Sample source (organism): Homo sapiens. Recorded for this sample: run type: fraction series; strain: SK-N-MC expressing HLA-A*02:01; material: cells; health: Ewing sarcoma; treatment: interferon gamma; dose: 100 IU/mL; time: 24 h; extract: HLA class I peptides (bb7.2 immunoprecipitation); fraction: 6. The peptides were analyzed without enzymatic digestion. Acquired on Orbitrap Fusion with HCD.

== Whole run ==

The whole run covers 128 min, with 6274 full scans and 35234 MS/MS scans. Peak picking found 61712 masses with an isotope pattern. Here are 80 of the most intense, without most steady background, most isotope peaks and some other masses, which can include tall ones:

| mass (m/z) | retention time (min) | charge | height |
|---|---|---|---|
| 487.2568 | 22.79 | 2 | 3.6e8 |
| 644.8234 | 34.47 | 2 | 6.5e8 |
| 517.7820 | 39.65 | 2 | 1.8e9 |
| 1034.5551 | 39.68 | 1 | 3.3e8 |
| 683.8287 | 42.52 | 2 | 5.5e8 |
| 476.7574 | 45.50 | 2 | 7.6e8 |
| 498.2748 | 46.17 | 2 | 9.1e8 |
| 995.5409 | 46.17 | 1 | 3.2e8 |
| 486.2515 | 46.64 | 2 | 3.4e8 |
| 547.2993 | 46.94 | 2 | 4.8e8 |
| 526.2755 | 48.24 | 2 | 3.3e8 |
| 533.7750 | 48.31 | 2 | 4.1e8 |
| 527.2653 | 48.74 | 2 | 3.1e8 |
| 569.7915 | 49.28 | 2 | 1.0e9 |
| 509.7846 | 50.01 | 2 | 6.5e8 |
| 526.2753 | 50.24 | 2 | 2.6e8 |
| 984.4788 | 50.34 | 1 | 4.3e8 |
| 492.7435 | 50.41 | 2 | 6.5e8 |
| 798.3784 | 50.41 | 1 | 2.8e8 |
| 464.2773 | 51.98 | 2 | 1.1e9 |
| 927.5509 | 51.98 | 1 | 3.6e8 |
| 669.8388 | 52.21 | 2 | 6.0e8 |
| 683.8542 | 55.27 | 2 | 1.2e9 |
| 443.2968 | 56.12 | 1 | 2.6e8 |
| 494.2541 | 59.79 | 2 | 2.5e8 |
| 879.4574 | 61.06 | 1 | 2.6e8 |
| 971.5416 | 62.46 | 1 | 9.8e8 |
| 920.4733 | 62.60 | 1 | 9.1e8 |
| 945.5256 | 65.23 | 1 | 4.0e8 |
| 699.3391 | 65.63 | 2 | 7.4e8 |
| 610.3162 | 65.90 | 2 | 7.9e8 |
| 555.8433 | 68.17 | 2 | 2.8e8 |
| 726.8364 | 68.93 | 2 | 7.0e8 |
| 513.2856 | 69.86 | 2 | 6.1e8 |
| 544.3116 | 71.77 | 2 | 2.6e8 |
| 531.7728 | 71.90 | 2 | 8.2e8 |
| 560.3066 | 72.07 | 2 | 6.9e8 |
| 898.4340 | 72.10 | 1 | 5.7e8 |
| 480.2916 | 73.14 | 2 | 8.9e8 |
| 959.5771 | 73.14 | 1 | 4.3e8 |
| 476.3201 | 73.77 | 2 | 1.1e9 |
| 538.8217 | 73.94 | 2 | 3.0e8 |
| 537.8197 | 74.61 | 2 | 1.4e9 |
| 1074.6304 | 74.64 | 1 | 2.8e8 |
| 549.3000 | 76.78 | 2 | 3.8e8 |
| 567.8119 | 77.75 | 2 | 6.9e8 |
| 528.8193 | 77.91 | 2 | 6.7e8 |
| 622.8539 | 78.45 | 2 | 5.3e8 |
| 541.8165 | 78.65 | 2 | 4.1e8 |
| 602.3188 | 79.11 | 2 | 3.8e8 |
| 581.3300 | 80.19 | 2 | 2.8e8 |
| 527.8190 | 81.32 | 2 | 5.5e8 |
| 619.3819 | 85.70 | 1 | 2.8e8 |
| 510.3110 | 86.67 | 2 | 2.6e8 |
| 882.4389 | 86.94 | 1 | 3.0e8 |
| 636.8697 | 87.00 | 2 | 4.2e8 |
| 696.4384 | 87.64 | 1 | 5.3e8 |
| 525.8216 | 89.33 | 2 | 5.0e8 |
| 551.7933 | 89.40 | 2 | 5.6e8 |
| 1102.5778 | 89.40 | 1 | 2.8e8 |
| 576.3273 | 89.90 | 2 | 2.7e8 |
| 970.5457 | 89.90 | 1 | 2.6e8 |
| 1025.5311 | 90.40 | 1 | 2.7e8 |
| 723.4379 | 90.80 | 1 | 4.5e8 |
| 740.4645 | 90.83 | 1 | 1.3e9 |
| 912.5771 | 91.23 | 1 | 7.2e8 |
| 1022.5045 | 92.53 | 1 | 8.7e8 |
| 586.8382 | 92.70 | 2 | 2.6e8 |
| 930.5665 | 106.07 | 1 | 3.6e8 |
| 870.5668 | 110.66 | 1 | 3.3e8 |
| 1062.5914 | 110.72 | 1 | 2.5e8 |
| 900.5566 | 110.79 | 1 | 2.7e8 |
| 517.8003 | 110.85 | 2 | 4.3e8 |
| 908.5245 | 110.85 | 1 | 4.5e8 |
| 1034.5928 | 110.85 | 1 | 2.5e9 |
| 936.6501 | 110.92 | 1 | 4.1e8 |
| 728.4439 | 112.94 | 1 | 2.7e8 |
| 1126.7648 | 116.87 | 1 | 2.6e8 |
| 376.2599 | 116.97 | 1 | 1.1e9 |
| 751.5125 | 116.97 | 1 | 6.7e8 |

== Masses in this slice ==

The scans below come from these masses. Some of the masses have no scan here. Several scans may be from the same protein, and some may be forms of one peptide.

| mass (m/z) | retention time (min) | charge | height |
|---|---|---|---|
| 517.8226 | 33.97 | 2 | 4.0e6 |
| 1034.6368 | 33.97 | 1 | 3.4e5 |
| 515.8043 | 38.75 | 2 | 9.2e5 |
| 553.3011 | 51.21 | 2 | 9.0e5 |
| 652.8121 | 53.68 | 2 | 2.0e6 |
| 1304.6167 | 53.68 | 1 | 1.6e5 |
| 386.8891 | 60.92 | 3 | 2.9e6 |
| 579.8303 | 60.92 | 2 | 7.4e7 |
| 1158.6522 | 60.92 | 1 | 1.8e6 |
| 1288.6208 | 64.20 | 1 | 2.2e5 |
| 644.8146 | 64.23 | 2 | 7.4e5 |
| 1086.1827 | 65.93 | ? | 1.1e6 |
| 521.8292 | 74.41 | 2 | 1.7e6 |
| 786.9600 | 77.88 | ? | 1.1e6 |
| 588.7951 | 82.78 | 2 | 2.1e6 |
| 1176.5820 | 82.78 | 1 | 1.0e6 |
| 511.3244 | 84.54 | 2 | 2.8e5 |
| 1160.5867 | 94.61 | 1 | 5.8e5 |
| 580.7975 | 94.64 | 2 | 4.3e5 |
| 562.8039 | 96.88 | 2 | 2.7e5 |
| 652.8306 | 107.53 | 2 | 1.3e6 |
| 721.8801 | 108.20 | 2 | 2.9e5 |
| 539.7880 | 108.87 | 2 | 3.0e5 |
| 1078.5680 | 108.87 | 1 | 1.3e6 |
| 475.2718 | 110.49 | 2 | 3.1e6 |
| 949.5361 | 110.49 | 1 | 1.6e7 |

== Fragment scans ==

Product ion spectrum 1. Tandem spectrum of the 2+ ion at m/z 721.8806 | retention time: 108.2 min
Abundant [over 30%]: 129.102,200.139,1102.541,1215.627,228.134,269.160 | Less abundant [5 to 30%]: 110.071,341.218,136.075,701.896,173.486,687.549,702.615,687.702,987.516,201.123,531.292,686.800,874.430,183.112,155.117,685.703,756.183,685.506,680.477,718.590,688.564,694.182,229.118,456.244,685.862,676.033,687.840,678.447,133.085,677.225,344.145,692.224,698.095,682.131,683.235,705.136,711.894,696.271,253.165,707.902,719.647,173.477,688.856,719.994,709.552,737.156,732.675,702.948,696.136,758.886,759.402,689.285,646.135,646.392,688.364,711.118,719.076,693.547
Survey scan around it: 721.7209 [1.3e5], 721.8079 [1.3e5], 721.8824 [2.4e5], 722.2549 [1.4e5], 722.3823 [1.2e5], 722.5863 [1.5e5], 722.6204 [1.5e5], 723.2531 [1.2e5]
Fragment ions:
* 110.071 = imm H
* 136.075 = imm Y
* 200.139 = a2
* 228.134 = b2
* 269.160 = y2
* 341.218 = b3
* 344.145 = internal-DLD
* 456.244 = b4
* 531.292 = y4
* 759.402 = y6
* 874.430 = y7
* 987.516 = y8
* 1102.541 = y9
* 1215.627 = y10
Peptide: NLIDLDDLYVHL
ID confidence: 0.99
Other possibilities: none
From: THO complex subunit 2 (THOC2, Q8NI27)

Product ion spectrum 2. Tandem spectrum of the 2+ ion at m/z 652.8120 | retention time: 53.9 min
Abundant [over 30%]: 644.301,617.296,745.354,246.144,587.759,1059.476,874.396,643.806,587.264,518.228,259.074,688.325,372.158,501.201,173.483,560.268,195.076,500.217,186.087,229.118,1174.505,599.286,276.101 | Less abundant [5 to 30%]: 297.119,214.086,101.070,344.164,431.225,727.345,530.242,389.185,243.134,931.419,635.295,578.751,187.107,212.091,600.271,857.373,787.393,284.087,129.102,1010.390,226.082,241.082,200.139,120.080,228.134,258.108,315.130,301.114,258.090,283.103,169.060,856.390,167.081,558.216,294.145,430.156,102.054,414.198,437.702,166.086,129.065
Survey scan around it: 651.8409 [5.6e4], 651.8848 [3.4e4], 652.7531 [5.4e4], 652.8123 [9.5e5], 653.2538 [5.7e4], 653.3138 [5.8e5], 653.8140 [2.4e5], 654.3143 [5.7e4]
Fragment ions:
* 101.070 = a1
* 102.054 = imm E
* 186.087 = internal-GQ
* 228.134 = y2-H2O
* 229.118 = y2-NH3
* 243.134 = internal-IE
* 246.144 = y2
* 258.090 = b2-H2O
* 258.108 = internal-QE
* 259.074 = b2-NH3
* 276.101 = b2
* 297.119 = internal-QEG-H2O
* 315.130 = internal-QEG
* 372.158 = b3-NH3
* 389.185 = b3
* 414.198 = y4-NH3
* 431.225 = y4
* 500.217 = b4-H2O
* 501.201 = b4-NH3
* 518.228 = b4
* 560.268 = y5
* 599.286 = b5-H2O
* 600.271 = b5-NH3
* 617.296 = b5
* 643.806 = prec-H2O++
* 644.301 = prec-NH3++
* 688.325 = y6
* 727.345 = b6-H2O
* 745.354 = b6
* 787.393 = y7
* 856.390 = b7-H2O
* 857.373 = b7-NH3
* 874.396 = b7
* 931.419 = b8
* 1059.476 = b9
Peptide: QM(ox)IEVQEGQNL
ID confidence: 0.99
Other possibilities: none
From: BOS complex subunit NOMO1 (NOMO1, Q15155) (or a close relative)

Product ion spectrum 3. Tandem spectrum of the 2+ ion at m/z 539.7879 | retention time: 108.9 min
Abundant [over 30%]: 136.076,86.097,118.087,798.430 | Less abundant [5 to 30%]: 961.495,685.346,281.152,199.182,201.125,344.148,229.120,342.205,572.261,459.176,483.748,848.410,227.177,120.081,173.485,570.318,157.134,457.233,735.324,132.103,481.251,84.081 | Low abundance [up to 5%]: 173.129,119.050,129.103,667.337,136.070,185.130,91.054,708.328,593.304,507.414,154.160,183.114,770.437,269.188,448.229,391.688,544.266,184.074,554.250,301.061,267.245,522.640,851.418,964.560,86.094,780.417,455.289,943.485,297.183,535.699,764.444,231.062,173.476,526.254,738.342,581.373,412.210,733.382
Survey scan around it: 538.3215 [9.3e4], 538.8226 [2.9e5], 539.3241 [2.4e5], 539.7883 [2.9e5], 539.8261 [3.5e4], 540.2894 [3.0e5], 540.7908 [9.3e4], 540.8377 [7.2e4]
Fragment ions:
* 86.097 = imm L/I
* 118.087 = y1
* 136.076 = imm Y
* 199.182 = a2
* 201.125 = internal-ID-CO
* 227.177 = b2
* 229.120 = internal-ID
* 231.062 = internal-DD
* 281.152 = y2
* 342.205 = b3
* 344.148 = internal-DLD
* 455.289 = b4
* 457.233 = internal-IDLD
* 459.176 = internal-DLDD
* 570.318 = b5
* 667.337 = b6-H2O
* 685.346 = b6
* 770.437 = a7
* 780.417 = b7-H2O
* 798.430 = b7
* 943.485 = b8-H2O
* 961.495 = b8
Peptide: LIDLDDLYV
ID confidence: 0.99
Other possibilities: none
From: THO complex subunit 2 (THOC2, Q8NI27)

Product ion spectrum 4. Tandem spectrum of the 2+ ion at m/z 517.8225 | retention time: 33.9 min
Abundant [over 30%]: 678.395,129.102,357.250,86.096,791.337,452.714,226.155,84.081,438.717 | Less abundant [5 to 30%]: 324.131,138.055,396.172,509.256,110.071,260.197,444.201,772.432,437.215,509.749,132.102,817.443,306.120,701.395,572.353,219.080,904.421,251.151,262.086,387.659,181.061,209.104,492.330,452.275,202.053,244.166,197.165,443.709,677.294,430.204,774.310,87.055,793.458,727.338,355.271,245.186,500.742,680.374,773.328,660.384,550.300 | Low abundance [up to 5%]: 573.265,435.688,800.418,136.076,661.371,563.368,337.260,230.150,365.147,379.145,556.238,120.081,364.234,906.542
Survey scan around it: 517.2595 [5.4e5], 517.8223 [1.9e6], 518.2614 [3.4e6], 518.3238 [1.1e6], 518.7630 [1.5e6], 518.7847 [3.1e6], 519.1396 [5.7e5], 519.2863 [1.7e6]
Fragment ions:
* 84.081 = imm K-NH3
* 86.096 = imm L/I
* 110.071 = imm H
* 132.102 = y1
* 260.197 = y2
* 324.131 = internal-HAD
* 337.260 = b3-H2O
* 355.271 = b3
* 357.250 = y3
* 364.234 = internal-LIH
* 437.215 = internal-IHAD
* 452.275 = b8++
* 492.330 = b4
* 563.368 = b5
* 660.384 = b6-H2O
* 661.371 = b6-NH3
* 678.395 = b6
* 680.374 = y6
* 793.458 = y7
* 906.542 = y8
Peptide: KLIHADPKL
ID confidence: 0.99
Other possibilities: none
From: Neurofibromin (NF1, P21359)
Apparently also in the isolation window: AM(ox)TKDNNLL, charge 2, m/z 518.26; its peaks: b2 219.080, y2 245.186, b6 677.294, b7 791.337, y7 817.443, b8 904.421

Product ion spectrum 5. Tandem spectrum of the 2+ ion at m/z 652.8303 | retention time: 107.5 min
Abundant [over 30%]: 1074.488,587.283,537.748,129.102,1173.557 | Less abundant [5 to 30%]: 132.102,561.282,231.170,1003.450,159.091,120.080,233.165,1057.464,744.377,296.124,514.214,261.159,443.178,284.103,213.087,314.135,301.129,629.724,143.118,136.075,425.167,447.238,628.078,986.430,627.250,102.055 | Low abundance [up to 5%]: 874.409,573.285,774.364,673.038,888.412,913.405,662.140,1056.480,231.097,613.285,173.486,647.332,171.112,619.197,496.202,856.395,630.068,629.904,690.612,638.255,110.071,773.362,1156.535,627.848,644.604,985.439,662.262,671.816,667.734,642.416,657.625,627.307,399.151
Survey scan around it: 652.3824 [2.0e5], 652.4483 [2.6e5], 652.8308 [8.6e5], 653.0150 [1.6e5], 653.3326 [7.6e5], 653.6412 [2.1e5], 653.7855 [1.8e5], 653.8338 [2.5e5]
Fragment ions:
* 102.055 = imm E
* 120.080 = imm F
* 132.102 = y1
* 143.118 = internal-AV-CO
* 159.091 = imm W
* 171.112 = internal-AV
* 213.087 = internal-PD
* 231.097 = internal-TE
* 231.170 = y2
* 233.165 = a2
* 261.159 = b2
* 296.124 = internal-PDT-H2O
* 301.129 = internal-WN
* 314.135 = internal-PDT
* 443.178 = internal-PDTE
* 447.238 = b3
* 514.214 = internal-PDTEA
* 561.282 = b4
* 613.285 = internal-PDTEAV
* 744.377 = y7
* 773.362 = b6
* 856.395 = b7-H2O
* 874.409 = b7
* 985.439 = b8-H2O
* 986.430 = b8-NH3
* 1003.450 = b8
* 1056.480 = b9-H2O
* 1057.464 = b9-NH3
* 1074.488 = b9
* 1156.535 = b10-NH3
* 1173.557 = b10
Peptide: FLWNPDTEAVL
ID confidence: 0.99
Other possibilities: none
From: Neurofibromin (NF1, P21359)

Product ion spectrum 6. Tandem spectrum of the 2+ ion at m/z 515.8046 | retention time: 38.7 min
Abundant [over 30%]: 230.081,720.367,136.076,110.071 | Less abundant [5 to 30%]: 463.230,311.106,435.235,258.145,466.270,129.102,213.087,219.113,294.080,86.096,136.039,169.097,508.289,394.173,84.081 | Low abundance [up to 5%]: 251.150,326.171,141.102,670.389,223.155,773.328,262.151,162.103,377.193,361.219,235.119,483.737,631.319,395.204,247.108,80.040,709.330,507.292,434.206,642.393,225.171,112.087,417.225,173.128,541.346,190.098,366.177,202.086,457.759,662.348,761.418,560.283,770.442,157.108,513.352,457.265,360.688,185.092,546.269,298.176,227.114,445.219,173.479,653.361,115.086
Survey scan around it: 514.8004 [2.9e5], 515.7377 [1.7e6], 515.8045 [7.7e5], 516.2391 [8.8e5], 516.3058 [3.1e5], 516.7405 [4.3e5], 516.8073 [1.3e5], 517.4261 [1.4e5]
Fragment ions:
* 86.096 = imm L/I
* 112.087 = imm R-NH3
* 361.219 = y3
* 457.265 = b8++
* 507.292 = prec-NH3++
* 513.352 = a5
* 541.346 = b5
* 642.393 = a6
* 653.361 = b6-NH3
* 670.389 = b6
* 761.418 = y7
Peptide: RLSALESRV
ID confidence: 0.45
Other possibilities: RIGLTESRV (0.45)
From: Echinoderm microtubule-associated protein-like 4 (EML4, Q9HC35), if the peptide is right
Apparently also in the isolation window: YM(ox)PDLHPAA, charge 2, m/z 515.74; its peaks: y3 258.145, b2 311.106, y4 395.204, y5 508.289, y7 720.367, b6 773.328

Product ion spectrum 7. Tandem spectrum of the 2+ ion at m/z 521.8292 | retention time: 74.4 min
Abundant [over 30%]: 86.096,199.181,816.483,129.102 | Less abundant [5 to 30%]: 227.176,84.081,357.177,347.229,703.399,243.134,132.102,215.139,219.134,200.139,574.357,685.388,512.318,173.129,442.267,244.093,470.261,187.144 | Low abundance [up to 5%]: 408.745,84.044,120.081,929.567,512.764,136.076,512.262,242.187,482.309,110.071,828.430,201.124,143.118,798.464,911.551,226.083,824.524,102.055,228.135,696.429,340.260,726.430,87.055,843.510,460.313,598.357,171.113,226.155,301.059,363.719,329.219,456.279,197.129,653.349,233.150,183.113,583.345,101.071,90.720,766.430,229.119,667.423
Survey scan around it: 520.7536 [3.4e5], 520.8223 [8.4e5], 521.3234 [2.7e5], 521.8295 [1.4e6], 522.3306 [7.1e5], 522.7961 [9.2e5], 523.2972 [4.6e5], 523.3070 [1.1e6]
Fragment ions:
* 84.044 = imm E-H2O
* 84.081 = imm K-NH3
* 86.096 = imm L/I
* 87.055 = imm N
* 102.055 = imm E
* 132.102 = y1
* 199.181 = a2
* 200.139 = internal-NI-CO
* 201.124 = y2-H2O
* 215.139 = internal-LE-CO
* 219.134 = y2
* 226.083 = internal-EN-H2O
* 227.176 = b2
* 228.135 = internal-NI
* 242.187 = internal-IK
* 243.134 = internal-LE
* 244.093 = internal-EN
* 329.219 = y3-H2O
* 340.260 = b3
* 347.229 = y3
* 357.177 = internal-LEN
* 408.745 = y7++
* 456.279 = b8++
* 460.313 = y4
* 470.261 = internal-ILEN
* 574.357 = y5
* 583.345 = b5
* 685.388 = y6-H2O
* 696.429 = b6
* 703.399 = y6
* 816.483 = y7
* 824.524 = b7
* 911.551 = b8
* 929.567 = y8
Peptide: LILENIKSL
ID confidence: 0.99
Other possibilities: none
From: THO complex subunit 2 (THOC2, Q8NI27)

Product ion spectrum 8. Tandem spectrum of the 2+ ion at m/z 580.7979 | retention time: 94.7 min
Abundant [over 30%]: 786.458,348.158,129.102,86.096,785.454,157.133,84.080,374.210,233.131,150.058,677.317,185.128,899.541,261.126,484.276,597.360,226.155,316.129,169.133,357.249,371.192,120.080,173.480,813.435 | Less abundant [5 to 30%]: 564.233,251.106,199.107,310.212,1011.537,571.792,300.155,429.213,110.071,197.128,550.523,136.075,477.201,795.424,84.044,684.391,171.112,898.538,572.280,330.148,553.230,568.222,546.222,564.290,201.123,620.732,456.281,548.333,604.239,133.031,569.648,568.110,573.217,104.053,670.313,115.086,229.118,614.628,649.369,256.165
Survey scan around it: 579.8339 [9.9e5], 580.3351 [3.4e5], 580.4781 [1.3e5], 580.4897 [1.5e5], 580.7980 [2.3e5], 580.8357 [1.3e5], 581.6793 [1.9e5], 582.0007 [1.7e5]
Fragment ions:
* 84.044 = imm E-H2O
* 86.096 = imm L/I
* 104.053 = imm M
* 150.058 = y1
* 157.133 = a2
* 185.128 = b2
* 251.106 = y2
* 256.165 = b3
* 300.155 = internal-LAD
* 330.148 = y3-H2O
* 348.158 = y3
* 371.192 = b4
* 456.281 = a5
* 477.201 = y4
* 484.276 = b5
* 546.222 = y5-H2O
* 564.233 = y5
* 571.792 = prec-H2O++
* 572.280 = prec-NH3++
* 597.360 = b6
* 677.317 = y6
* 684.391 = b7
* 795.424 = b8-H2O
* 813.435 = b8
* 1011.537 = b10
Peptide: ALADILSEPTM
ID confidence: 0.99
Other possibilities: none
From: Kinase D-interacting substrate of 220 kDa (KIDINS220, Q9ULH0)

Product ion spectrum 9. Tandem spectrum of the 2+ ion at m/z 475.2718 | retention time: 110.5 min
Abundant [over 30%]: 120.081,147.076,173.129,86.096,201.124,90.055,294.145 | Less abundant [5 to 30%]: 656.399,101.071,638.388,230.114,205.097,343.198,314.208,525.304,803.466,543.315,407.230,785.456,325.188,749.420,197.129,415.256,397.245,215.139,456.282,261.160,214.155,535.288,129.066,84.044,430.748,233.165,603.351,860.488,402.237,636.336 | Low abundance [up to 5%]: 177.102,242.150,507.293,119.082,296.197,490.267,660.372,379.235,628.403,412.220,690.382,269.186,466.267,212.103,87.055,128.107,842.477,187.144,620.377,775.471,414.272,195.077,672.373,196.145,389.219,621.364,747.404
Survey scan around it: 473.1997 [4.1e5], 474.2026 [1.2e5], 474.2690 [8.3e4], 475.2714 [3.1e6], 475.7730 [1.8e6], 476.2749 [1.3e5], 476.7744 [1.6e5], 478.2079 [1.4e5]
Fragment ions:
* 84.044 = imm Q-NH3
* 86.096 = imm L/I
* 90.055 = y1
* 101.071 = imm Q
* 120.081 = imm F
* 129.066 = y2-H2O
* 147.076 = y2
* 173.129 = a2
* 177.102 = internal-FG-CO
* 187.144 = internal-LT-CO
* 197.129 = internal-LT-H2O
* 201.124 = b2
* 205.097 = internal-FG
* 212.103 = internal-TQ-H2O
* 214.155 = internal-QI-CO
* 215.139 = internal-LT
* 230.114 = internal-TQ
* 233.165 = internal-IF-CO
* 242.150 = internal-QI
* 261.160 = internal-IF
* 294.145 = y3
* 296.197 = b3-H2O
* 314.208 = b3
* 325.188 = internal-LTQ-H2O
* 343.198 = internal-LTQ
* 389.219 = y4-H2O
* 397.245 = b4-H2O
* 407.230 = y4
* 415.256 = b4
* 456.282 = internal-ILTQ
* 466.267 = prec-H2O++
* 490.267 = internal-TQIF
* 525.304 = b5-H2O
* 535.288 = y5
* 543.315 = b5
* 628.403 = a6
* 636.336 = y6
* 638.388 = b6-H2O
* 656.399 = b6
* 749.420 = y7
* 775.471 = a7
* 785.456 = b7-H2O
* 803.466 = b7
* 842.477 = b8-H2O
* 860.488 = b8
Peptide: SILTQIFGA
ID confidence: 0.99
Other possibilities: none
From: Kinase D-interacting substrate of 220 kDa (KIDINS220, Q9ULH0)

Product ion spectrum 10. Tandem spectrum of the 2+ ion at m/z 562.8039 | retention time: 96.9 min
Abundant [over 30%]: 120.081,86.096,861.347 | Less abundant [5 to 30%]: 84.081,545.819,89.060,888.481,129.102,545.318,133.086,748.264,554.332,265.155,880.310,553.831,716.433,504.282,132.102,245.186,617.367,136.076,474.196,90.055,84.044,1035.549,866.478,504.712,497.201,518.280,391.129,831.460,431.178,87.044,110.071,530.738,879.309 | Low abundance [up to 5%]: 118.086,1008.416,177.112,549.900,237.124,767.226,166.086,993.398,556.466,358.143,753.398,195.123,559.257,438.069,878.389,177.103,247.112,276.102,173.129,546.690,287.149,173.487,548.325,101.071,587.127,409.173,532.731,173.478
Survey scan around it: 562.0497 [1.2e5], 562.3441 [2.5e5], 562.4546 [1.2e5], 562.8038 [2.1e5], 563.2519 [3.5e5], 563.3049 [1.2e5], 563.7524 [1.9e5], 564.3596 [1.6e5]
Fragment ions:
* 84.081 = imm K-NH3
* 86.096 = imm L/I
* 90.055 = y1
* 120.081 = imm F
* 237.124 = y2
* 409.173 = y4
* 504.282 = b4
* 518.280 = b9++
* 617.367 = b5
* 716.433 = b6
* 831.460 = b7
* 888.481 = b8
* 1035.549 = b9
Peptide: KLFDLVDGFA
ID confidence: 0.99
Other possibilities: none
From: Neurofibromin (NF1, P21359)
Apparently also in the isolation window: M(ox)QDPMEIFV, charge 2, m/z 563.25; its peaks: y1 118.086, y2 265.155, b2 276.102, b3 391.129, b6 748.264, b7 861.347, b8 1008.416

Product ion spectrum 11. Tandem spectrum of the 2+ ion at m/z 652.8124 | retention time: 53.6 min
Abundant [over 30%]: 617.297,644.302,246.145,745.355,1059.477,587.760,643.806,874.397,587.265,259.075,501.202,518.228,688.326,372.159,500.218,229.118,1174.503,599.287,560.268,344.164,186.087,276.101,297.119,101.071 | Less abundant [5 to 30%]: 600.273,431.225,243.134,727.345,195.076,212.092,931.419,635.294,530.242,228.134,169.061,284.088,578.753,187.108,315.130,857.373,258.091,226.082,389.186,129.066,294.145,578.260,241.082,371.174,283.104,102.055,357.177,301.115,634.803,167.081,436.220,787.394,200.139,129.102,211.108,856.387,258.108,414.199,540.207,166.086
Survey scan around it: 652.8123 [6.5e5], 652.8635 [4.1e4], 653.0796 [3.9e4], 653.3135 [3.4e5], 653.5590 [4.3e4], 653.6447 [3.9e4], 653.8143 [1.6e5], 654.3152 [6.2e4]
Same precursor as scan 2 and at about the same time. The peaks in common include that scan's b7, b8, b9, y2, y4, y5, y6 and y7.
Fragment ions:
* 101.071 = a1
* 102.055 = imm E
* 186.087 = internal-GQ
* 228.134 = y2-H2O
* 229.118 = y2-NH3
* 243.134 = internal-IE
* 246.145 = y2
* 258.091 = b2-H2O
* 258.108 = internal-QE
* 259.075 = b2-NH3
* 276.101 = b2
* 297.119 = internal-QEG-H2O
* 315.130 = internal-QEG
* 357.177 = y3-NH3
* 371.174 = b3-H2O
* 372.159 = b3-NH3
* 389.186 = b3
* 414.199 = y4-NH3
* 431.225 = y4
* 500.218 = b4-H2O
* 501.202 = b4-NH3
* 518.228 = b4
* 560.268 = y5
* 599.287 = b5-H2O
* 600.273 = b5-NH3
* 617.297 = b5
* 643.806 = prec-H2O++
* 644.302 = prec-NH3++
* 688.326 = y6
* 727.345 = b6-H2O
* 745.355 = b6
* 787.394 = y7
* 856.387 = b7-H2O
* 857.373 = b7-NH3
* 874.397 = b7
* 931.419 = b8
* 1059.477 = b9
Peptide: QM(ox)IEVQEGQNL
ID confidence: 0.99
Other possibilities: none
From: BOS complex subunit NOMO1 (NOMO1, Q15155) (or a close relative)

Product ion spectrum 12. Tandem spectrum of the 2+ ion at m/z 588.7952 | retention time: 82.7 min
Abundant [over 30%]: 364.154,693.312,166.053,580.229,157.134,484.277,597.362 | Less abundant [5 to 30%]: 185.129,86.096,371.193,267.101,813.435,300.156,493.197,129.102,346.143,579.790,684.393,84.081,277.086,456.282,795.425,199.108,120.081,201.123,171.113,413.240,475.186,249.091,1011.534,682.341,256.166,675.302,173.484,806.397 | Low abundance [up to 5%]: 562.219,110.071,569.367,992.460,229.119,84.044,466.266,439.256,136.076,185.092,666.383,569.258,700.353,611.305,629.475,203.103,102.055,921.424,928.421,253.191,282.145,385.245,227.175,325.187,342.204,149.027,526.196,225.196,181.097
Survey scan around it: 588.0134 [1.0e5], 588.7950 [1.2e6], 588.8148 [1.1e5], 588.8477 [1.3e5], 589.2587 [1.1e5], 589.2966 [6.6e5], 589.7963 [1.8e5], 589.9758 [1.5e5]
Compared with scan 8, the neutral mass is about 15.99 Da heavier. The peaks in common include scan 8's b2, b3, b4, b5, b6, b7, b8 and b10. Shifted by that mass: scan 8's y1 to 166.053, y2 to 267.101, y3 to 364.154, y4 to 493.197, y5 to 580.229.
Fragment ions:
* 84.044 = imm E-H2O
* 86.096 = imm L/I
* 102.055 = imm E
* 157.134 = a2
* 166.053 = y1
* 171.113 = internal-PT-CO
* 181.097 = internal-PT-H2O
* 185.129 = b2
* 199.108 = internal-PT
* 201.123 = internal-LS
* 203.103 = y2-CH4SO
* 227.175 = internal-IL
* 229.119 = internal-DI
* 249.091 = y2-H2O
* 256.166 = b3
* 267.101 = y2
* 300.156 = y3-CH4SO
* 342.204 = internal-DIL
* 346.143 = y3-H2O
* 364.154 = y3
* 371.193 = b4
* 413.240 = internal-LADI
* 456.282 = a5
* 466.266 = b5-H2O
* 475.186 = y4-H2O
* 484.277 = b5
* 493.197 = y4
* 562.219 = y5-H2O
* 569.367 = a6
* 579.790 = prec-H2O++
* 580.229 = y5
* 597.362 = b6
* 666.383 = b7-H2O
* 675.302 = y6-H2O
* 684.393 = b7
* 693.312 = y6
* 795.425 = b8-H2O
* 806.397 = y7
* 813.435 = b8
* 921.424 = y8
* 992.460 = y9
* 1011.534 = b10
Peptide: ALADILSEPTM(ox)
ID confidence: 0.99
Other possibilities: none
From: Kinase D-interacting substrate of 220 kDa (KIDINS220, Q9ULH0)

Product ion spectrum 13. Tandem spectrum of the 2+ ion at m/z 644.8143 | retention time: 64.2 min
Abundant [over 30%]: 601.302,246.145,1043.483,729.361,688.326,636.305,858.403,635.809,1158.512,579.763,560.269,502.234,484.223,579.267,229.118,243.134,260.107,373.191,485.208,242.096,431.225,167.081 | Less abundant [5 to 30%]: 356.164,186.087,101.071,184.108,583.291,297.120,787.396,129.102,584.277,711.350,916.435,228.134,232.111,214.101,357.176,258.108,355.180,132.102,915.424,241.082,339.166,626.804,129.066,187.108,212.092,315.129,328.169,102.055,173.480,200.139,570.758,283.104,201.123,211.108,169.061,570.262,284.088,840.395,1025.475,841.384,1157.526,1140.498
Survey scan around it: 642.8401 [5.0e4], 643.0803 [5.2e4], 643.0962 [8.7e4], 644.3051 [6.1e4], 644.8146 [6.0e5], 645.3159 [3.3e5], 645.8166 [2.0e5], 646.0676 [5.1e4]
Against scan 2, the neutral mass is about 16.00 Da lighter. Recurring here: scan 2's y2, y4, y5, y6 and y7. Moved by the same mass: scan 2's b2 to 260.107, b3 to 373.191, b4 to 502.234, b5 to 601.302, b6 to 729.361.
Fragment ions:
* 101.071 = a1
* 102.055 = imm E
* 132.102 = y1
* 186.087 = internal-GQ
* 228.134 = y2-H2O
* 229.118 = y2-NH3
* 232.111 = a2
* 242.096 = b2-H2O
* 243.134 = internal-IE
* 246.145 = y2
* 258.108 = internal-QE
* 260.107 = b2
* 297.120 = internal-QEG-H2O
* 315.129 = internal-QEG
* 355.180 = b3-H2O
* 356.164 = b3-NH3
* 357.176 = y3-NH3
* 373.191 = b3
* 431.225 = y4
* 484.223 = b4-H2O
* 485.208 = b4-NH3
* 502.234 = b4
* 560.269 = y5
* 583.291 = b5-H2O
* 584.277 = b5-NH3
* 601.302 = b5
* 635.809 = prec-H2O++
* 636.305 = prec-NH3++
* 688.326 = y6
* 711.350 = b6-H2O
* 729.361 = b6
* 787.396 = y7
* 840.395 = b7-H2O
* 841.384 = b7-NH3
* 858.403 = b7
* 915.424 = b8
* 916.435 = y8
* 1025.475 = b9-H2O
* 1043.483 = b9
* 1140.498 = b10-NH3
* 1157.526 = b10
Peptide: QMIEVQEGQNL
ID confidence: 0.99
Other possibilities: none
From: BOS complex subunit NOMO1 (NOMO1, Q15155) (or a close relative)

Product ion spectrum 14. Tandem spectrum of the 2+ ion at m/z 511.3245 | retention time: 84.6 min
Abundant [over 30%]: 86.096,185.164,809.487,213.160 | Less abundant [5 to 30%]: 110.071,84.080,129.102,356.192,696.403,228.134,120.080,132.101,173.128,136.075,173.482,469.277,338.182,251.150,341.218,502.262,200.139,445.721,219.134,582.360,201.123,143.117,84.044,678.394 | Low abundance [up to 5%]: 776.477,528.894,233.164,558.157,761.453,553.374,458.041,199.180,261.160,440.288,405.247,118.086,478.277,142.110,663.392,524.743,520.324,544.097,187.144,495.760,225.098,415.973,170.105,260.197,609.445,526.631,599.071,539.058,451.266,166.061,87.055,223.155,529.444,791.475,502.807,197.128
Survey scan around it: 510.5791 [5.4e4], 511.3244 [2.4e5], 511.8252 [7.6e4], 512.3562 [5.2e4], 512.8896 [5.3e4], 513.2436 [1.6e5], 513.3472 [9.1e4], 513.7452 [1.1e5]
Fragment ions:
* 86.096 = imm L/I
* 87.055 = imm N
* 110.071 = imm H
* 132.101 = y1
* 185.164 = a2
* 200.139 = internal-IN-CO
* 201.123 = y2-H2O
* 213.160 = b2
* 219.134 = y2
* 223.155 = internal-IH-CO
* 225.098 = internal-HS
* 228.134 = internal-IN
* 251.150 = internal-IH
* 338.182 = y3-H2O
* 341.218 = internal-INI
* 356.192 = y3
* 405.247 = y7++
* 440.288 = b4
* 451.266 = y4-H2O
* 469.277 = y4
* 478.277 = internal-NIIH
* 502.807 = prec-NH3++
* 553.374 = b5
* 582.360 = y5
* 678.394 = y6-H2O
* 696.403 = y6
* 791.475 = y7-H2O
* 809.487 = y7
Peptide: LVINIIHSL
ID confidence: 0.99
Other possibilities: none
From: Neurofibromin (NF1, P21359)

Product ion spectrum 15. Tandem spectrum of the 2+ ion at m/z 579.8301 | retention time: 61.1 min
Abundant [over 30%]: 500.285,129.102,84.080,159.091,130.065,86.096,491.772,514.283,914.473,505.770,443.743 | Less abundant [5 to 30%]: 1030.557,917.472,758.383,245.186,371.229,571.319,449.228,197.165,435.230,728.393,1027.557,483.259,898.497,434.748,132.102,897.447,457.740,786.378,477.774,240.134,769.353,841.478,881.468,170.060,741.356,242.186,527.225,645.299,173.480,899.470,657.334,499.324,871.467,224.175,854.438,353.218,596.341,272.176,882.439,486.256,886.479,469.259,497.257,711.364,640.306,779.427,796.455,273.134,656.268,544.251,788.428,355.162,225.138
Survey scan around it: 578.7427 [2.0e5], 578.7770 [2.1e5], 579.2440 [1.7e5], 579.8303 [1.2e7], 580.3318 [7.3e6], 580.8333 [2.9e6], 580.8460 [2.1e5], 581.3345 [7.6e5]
Fragment ions:
* 84.080 = imm K-NH3
* 86.096 = imm L/I
* 132.102 = y1
* 159.091 = imm W
* 224.175 = b2-H2O
* 242.186 = b2
* 245.186 = y2
* 353.218 = b3-H2O
* 371.229 = b3
* 449.228 = b7-NH3++
* 457.740 = b7++
* 486.256 = internal-LEKD
* 499.324 = b4
* 505.770 = b8-NH3++
* 514.283 = b8++
* 544.251 = internal-KDNW
* 571.319 = prec-NH3++
* 596.341 = b5-H2O
* 711.364 = b6-NH3
* 728.393 = b6
* 788.428 = y6
* 886.479 = a7
* 897.447 = b7-NH3
* 899.470 = y7-H2O
* 914.473 = b7
* 917.472 = y7
* 1027.557 = b8
* 1030.557 = y8
Peptide: KLEKDNWLL
ID confidence: 0.99
Other possibilities: none
From: THO complex subunit 2 (THOC2, Q8NI27)

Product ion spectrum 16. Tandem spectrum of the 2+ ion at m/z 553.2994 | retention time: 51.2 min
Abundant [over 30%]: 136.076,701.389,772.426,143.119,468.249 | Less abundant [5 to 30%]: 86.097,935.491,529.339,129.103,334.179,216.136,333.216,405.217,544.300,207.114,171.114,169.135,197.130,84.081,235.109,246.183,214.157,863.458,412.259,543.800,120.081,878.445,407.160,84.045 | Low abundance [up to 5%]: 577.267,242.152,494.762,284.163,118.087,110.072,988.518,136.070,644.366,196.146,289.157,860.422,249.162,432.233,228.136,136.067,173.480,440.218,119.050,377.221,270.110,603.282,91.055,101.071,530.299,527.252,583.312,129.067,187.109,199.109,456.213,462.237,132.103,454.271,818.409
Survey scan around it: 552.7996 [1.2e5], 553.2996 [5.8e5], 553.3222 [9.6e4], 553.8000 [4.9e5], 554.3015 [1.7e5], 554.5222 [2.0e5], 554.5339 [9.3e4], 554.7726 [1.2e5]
Fragment ions:
* 84.081 = imm K-NH3
* 86.097 = imm L/I
* 101.071 = internal-AG-CO
* 118.087 = y1
* 129.067 = internal-AG
* 136.076 = imm Y
* 143.119 = a2
* 169.135 = internal-PV-CO
* 171.114 = b2
* 187.109 = internal-VS
* 197.130 = internal-PV
* 207.114 = internal-YA-CO
* 216.136 = internal-SK
* 235.109 = internal-YA
* 246.183 = y2
* 270.110 = internal-GDP
* 284.163 = internal-PVS
* 333.216 = y3
* 334.179 = b3
* 377.221 = a4
* 405.217 = b4
* 407.160 = internal-YAGD
* 412.259 = internal-PVSK
* 462.237 = b5
* 468.249 = y9++
* 494.762 = b10++
* 529.339 = y5
* 544.300 = prec-H2O++
* 577.267 = b6
* 644.366 = y6
* 701.389 = y7
* 772.426 = y8
* 860.422 = b9
* 935.491 = y9
* 988.518 = b10
Peptide: GLYAGDPVSKV
ID confidence: 0.99
Other possibilities: none
From: RNA pseudouridylate synthase domain-containing protein 1 (RPUSD1, Q9UJJ7)

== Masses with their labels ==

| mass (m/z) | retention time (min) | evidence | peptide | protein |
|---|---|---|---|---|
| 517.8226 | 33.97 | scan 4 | KLIHADPKL | NF1 |
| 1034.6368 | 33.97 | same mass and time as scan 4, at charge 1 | KLIHADPKL | NF1 |
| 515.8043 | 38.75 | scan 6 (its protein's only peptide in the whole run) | RLSALESRV (only a guess) | EML4, if the peptide is right (rests on one peptide) |
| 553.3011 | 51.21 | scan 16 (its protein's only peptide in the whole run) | GLYAGDPVSKV | RPUSD1 (rests on one peptide) |
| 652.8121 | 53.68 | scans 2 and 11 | QM(ox)IEVQEGQNL | NOMO1 (or a close relative) |
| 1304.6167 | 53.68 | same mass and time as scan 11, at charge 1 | QM(ox)IEVQEGQNL | NOMO1 (or a close relative) |
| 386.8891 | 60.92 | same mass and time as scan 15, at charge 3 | KLEKDNWLL | THOC2 |
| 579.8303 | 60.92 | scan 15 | KLEKDNWLL | THOC2 |
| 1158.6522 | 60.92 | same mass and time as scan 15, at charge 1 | KLEKDNWLL | THOC2 |
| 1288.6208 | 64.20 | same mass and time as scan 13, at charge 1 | QMIEVQEGQNL | NOMO1 (or a close relative) |
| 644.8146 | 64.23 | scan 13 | QMIEVQEGQNL | NOMO1 (or a close relative) |
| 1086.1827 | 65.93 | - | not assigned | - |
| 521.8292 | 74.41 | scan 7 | LILENIKSL | THOC2 |
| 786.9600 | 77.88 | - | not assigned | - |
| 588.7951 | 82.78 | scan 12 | ALADILSEPTM(ox) | KIDINS220 |
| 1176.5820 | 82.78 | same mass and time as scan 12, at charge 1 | ALADILSEPTM(ox) | KIDINS220 |
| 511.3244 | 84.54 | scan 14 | LVINIIHSL | NF1 |
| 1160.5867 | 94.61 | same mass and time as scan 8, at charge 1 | ALADILSEPTM | KIDINS220 |
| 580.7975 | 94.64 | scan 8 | ALADILSEPTM | KIDINS220 |
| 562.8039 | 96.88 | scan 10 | KLFDLVDGFA | NF1 |
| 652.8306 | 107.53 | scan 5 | FLWNPDTEAVL | NF1 |
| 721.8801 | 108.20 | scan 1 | NLIDLDDLYVHL | THOC2 |
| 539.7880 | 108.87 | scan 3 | LIDLDDLYV | THOC2 |
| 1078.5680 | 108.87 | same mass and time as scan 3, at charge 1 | LIDLDDLYV | THOC2 |
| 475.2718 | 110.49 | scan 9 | SILTQIFGA | KIDINS220 |
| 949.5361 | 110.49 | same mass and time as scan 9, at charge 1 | SILTQIFGA | KIDINS220 |

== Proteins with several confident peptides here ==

- Scans 1, 3, 7 and 15: 4 peptides of THO complex subunit 2 (THOC2, Q8NI27). These scans cover residues 191-199, 277-288 and 957-965 of its 1593 residues.
- Scans 4, 5, 10 and 14: 4 peptides of Neurofibromin (NF1, P21359). These scans cover residues 248-257, 498-506, 694-704 and 2125-2133 of its 2839 residues.
- Scans 8, 9 and 12: 2 peptides of Kinase D-interacting substrate of 220 kDa (KIDINS220, Q9ULH0). These scans cover residues 417-425 and 446-456 of its 1771 residues.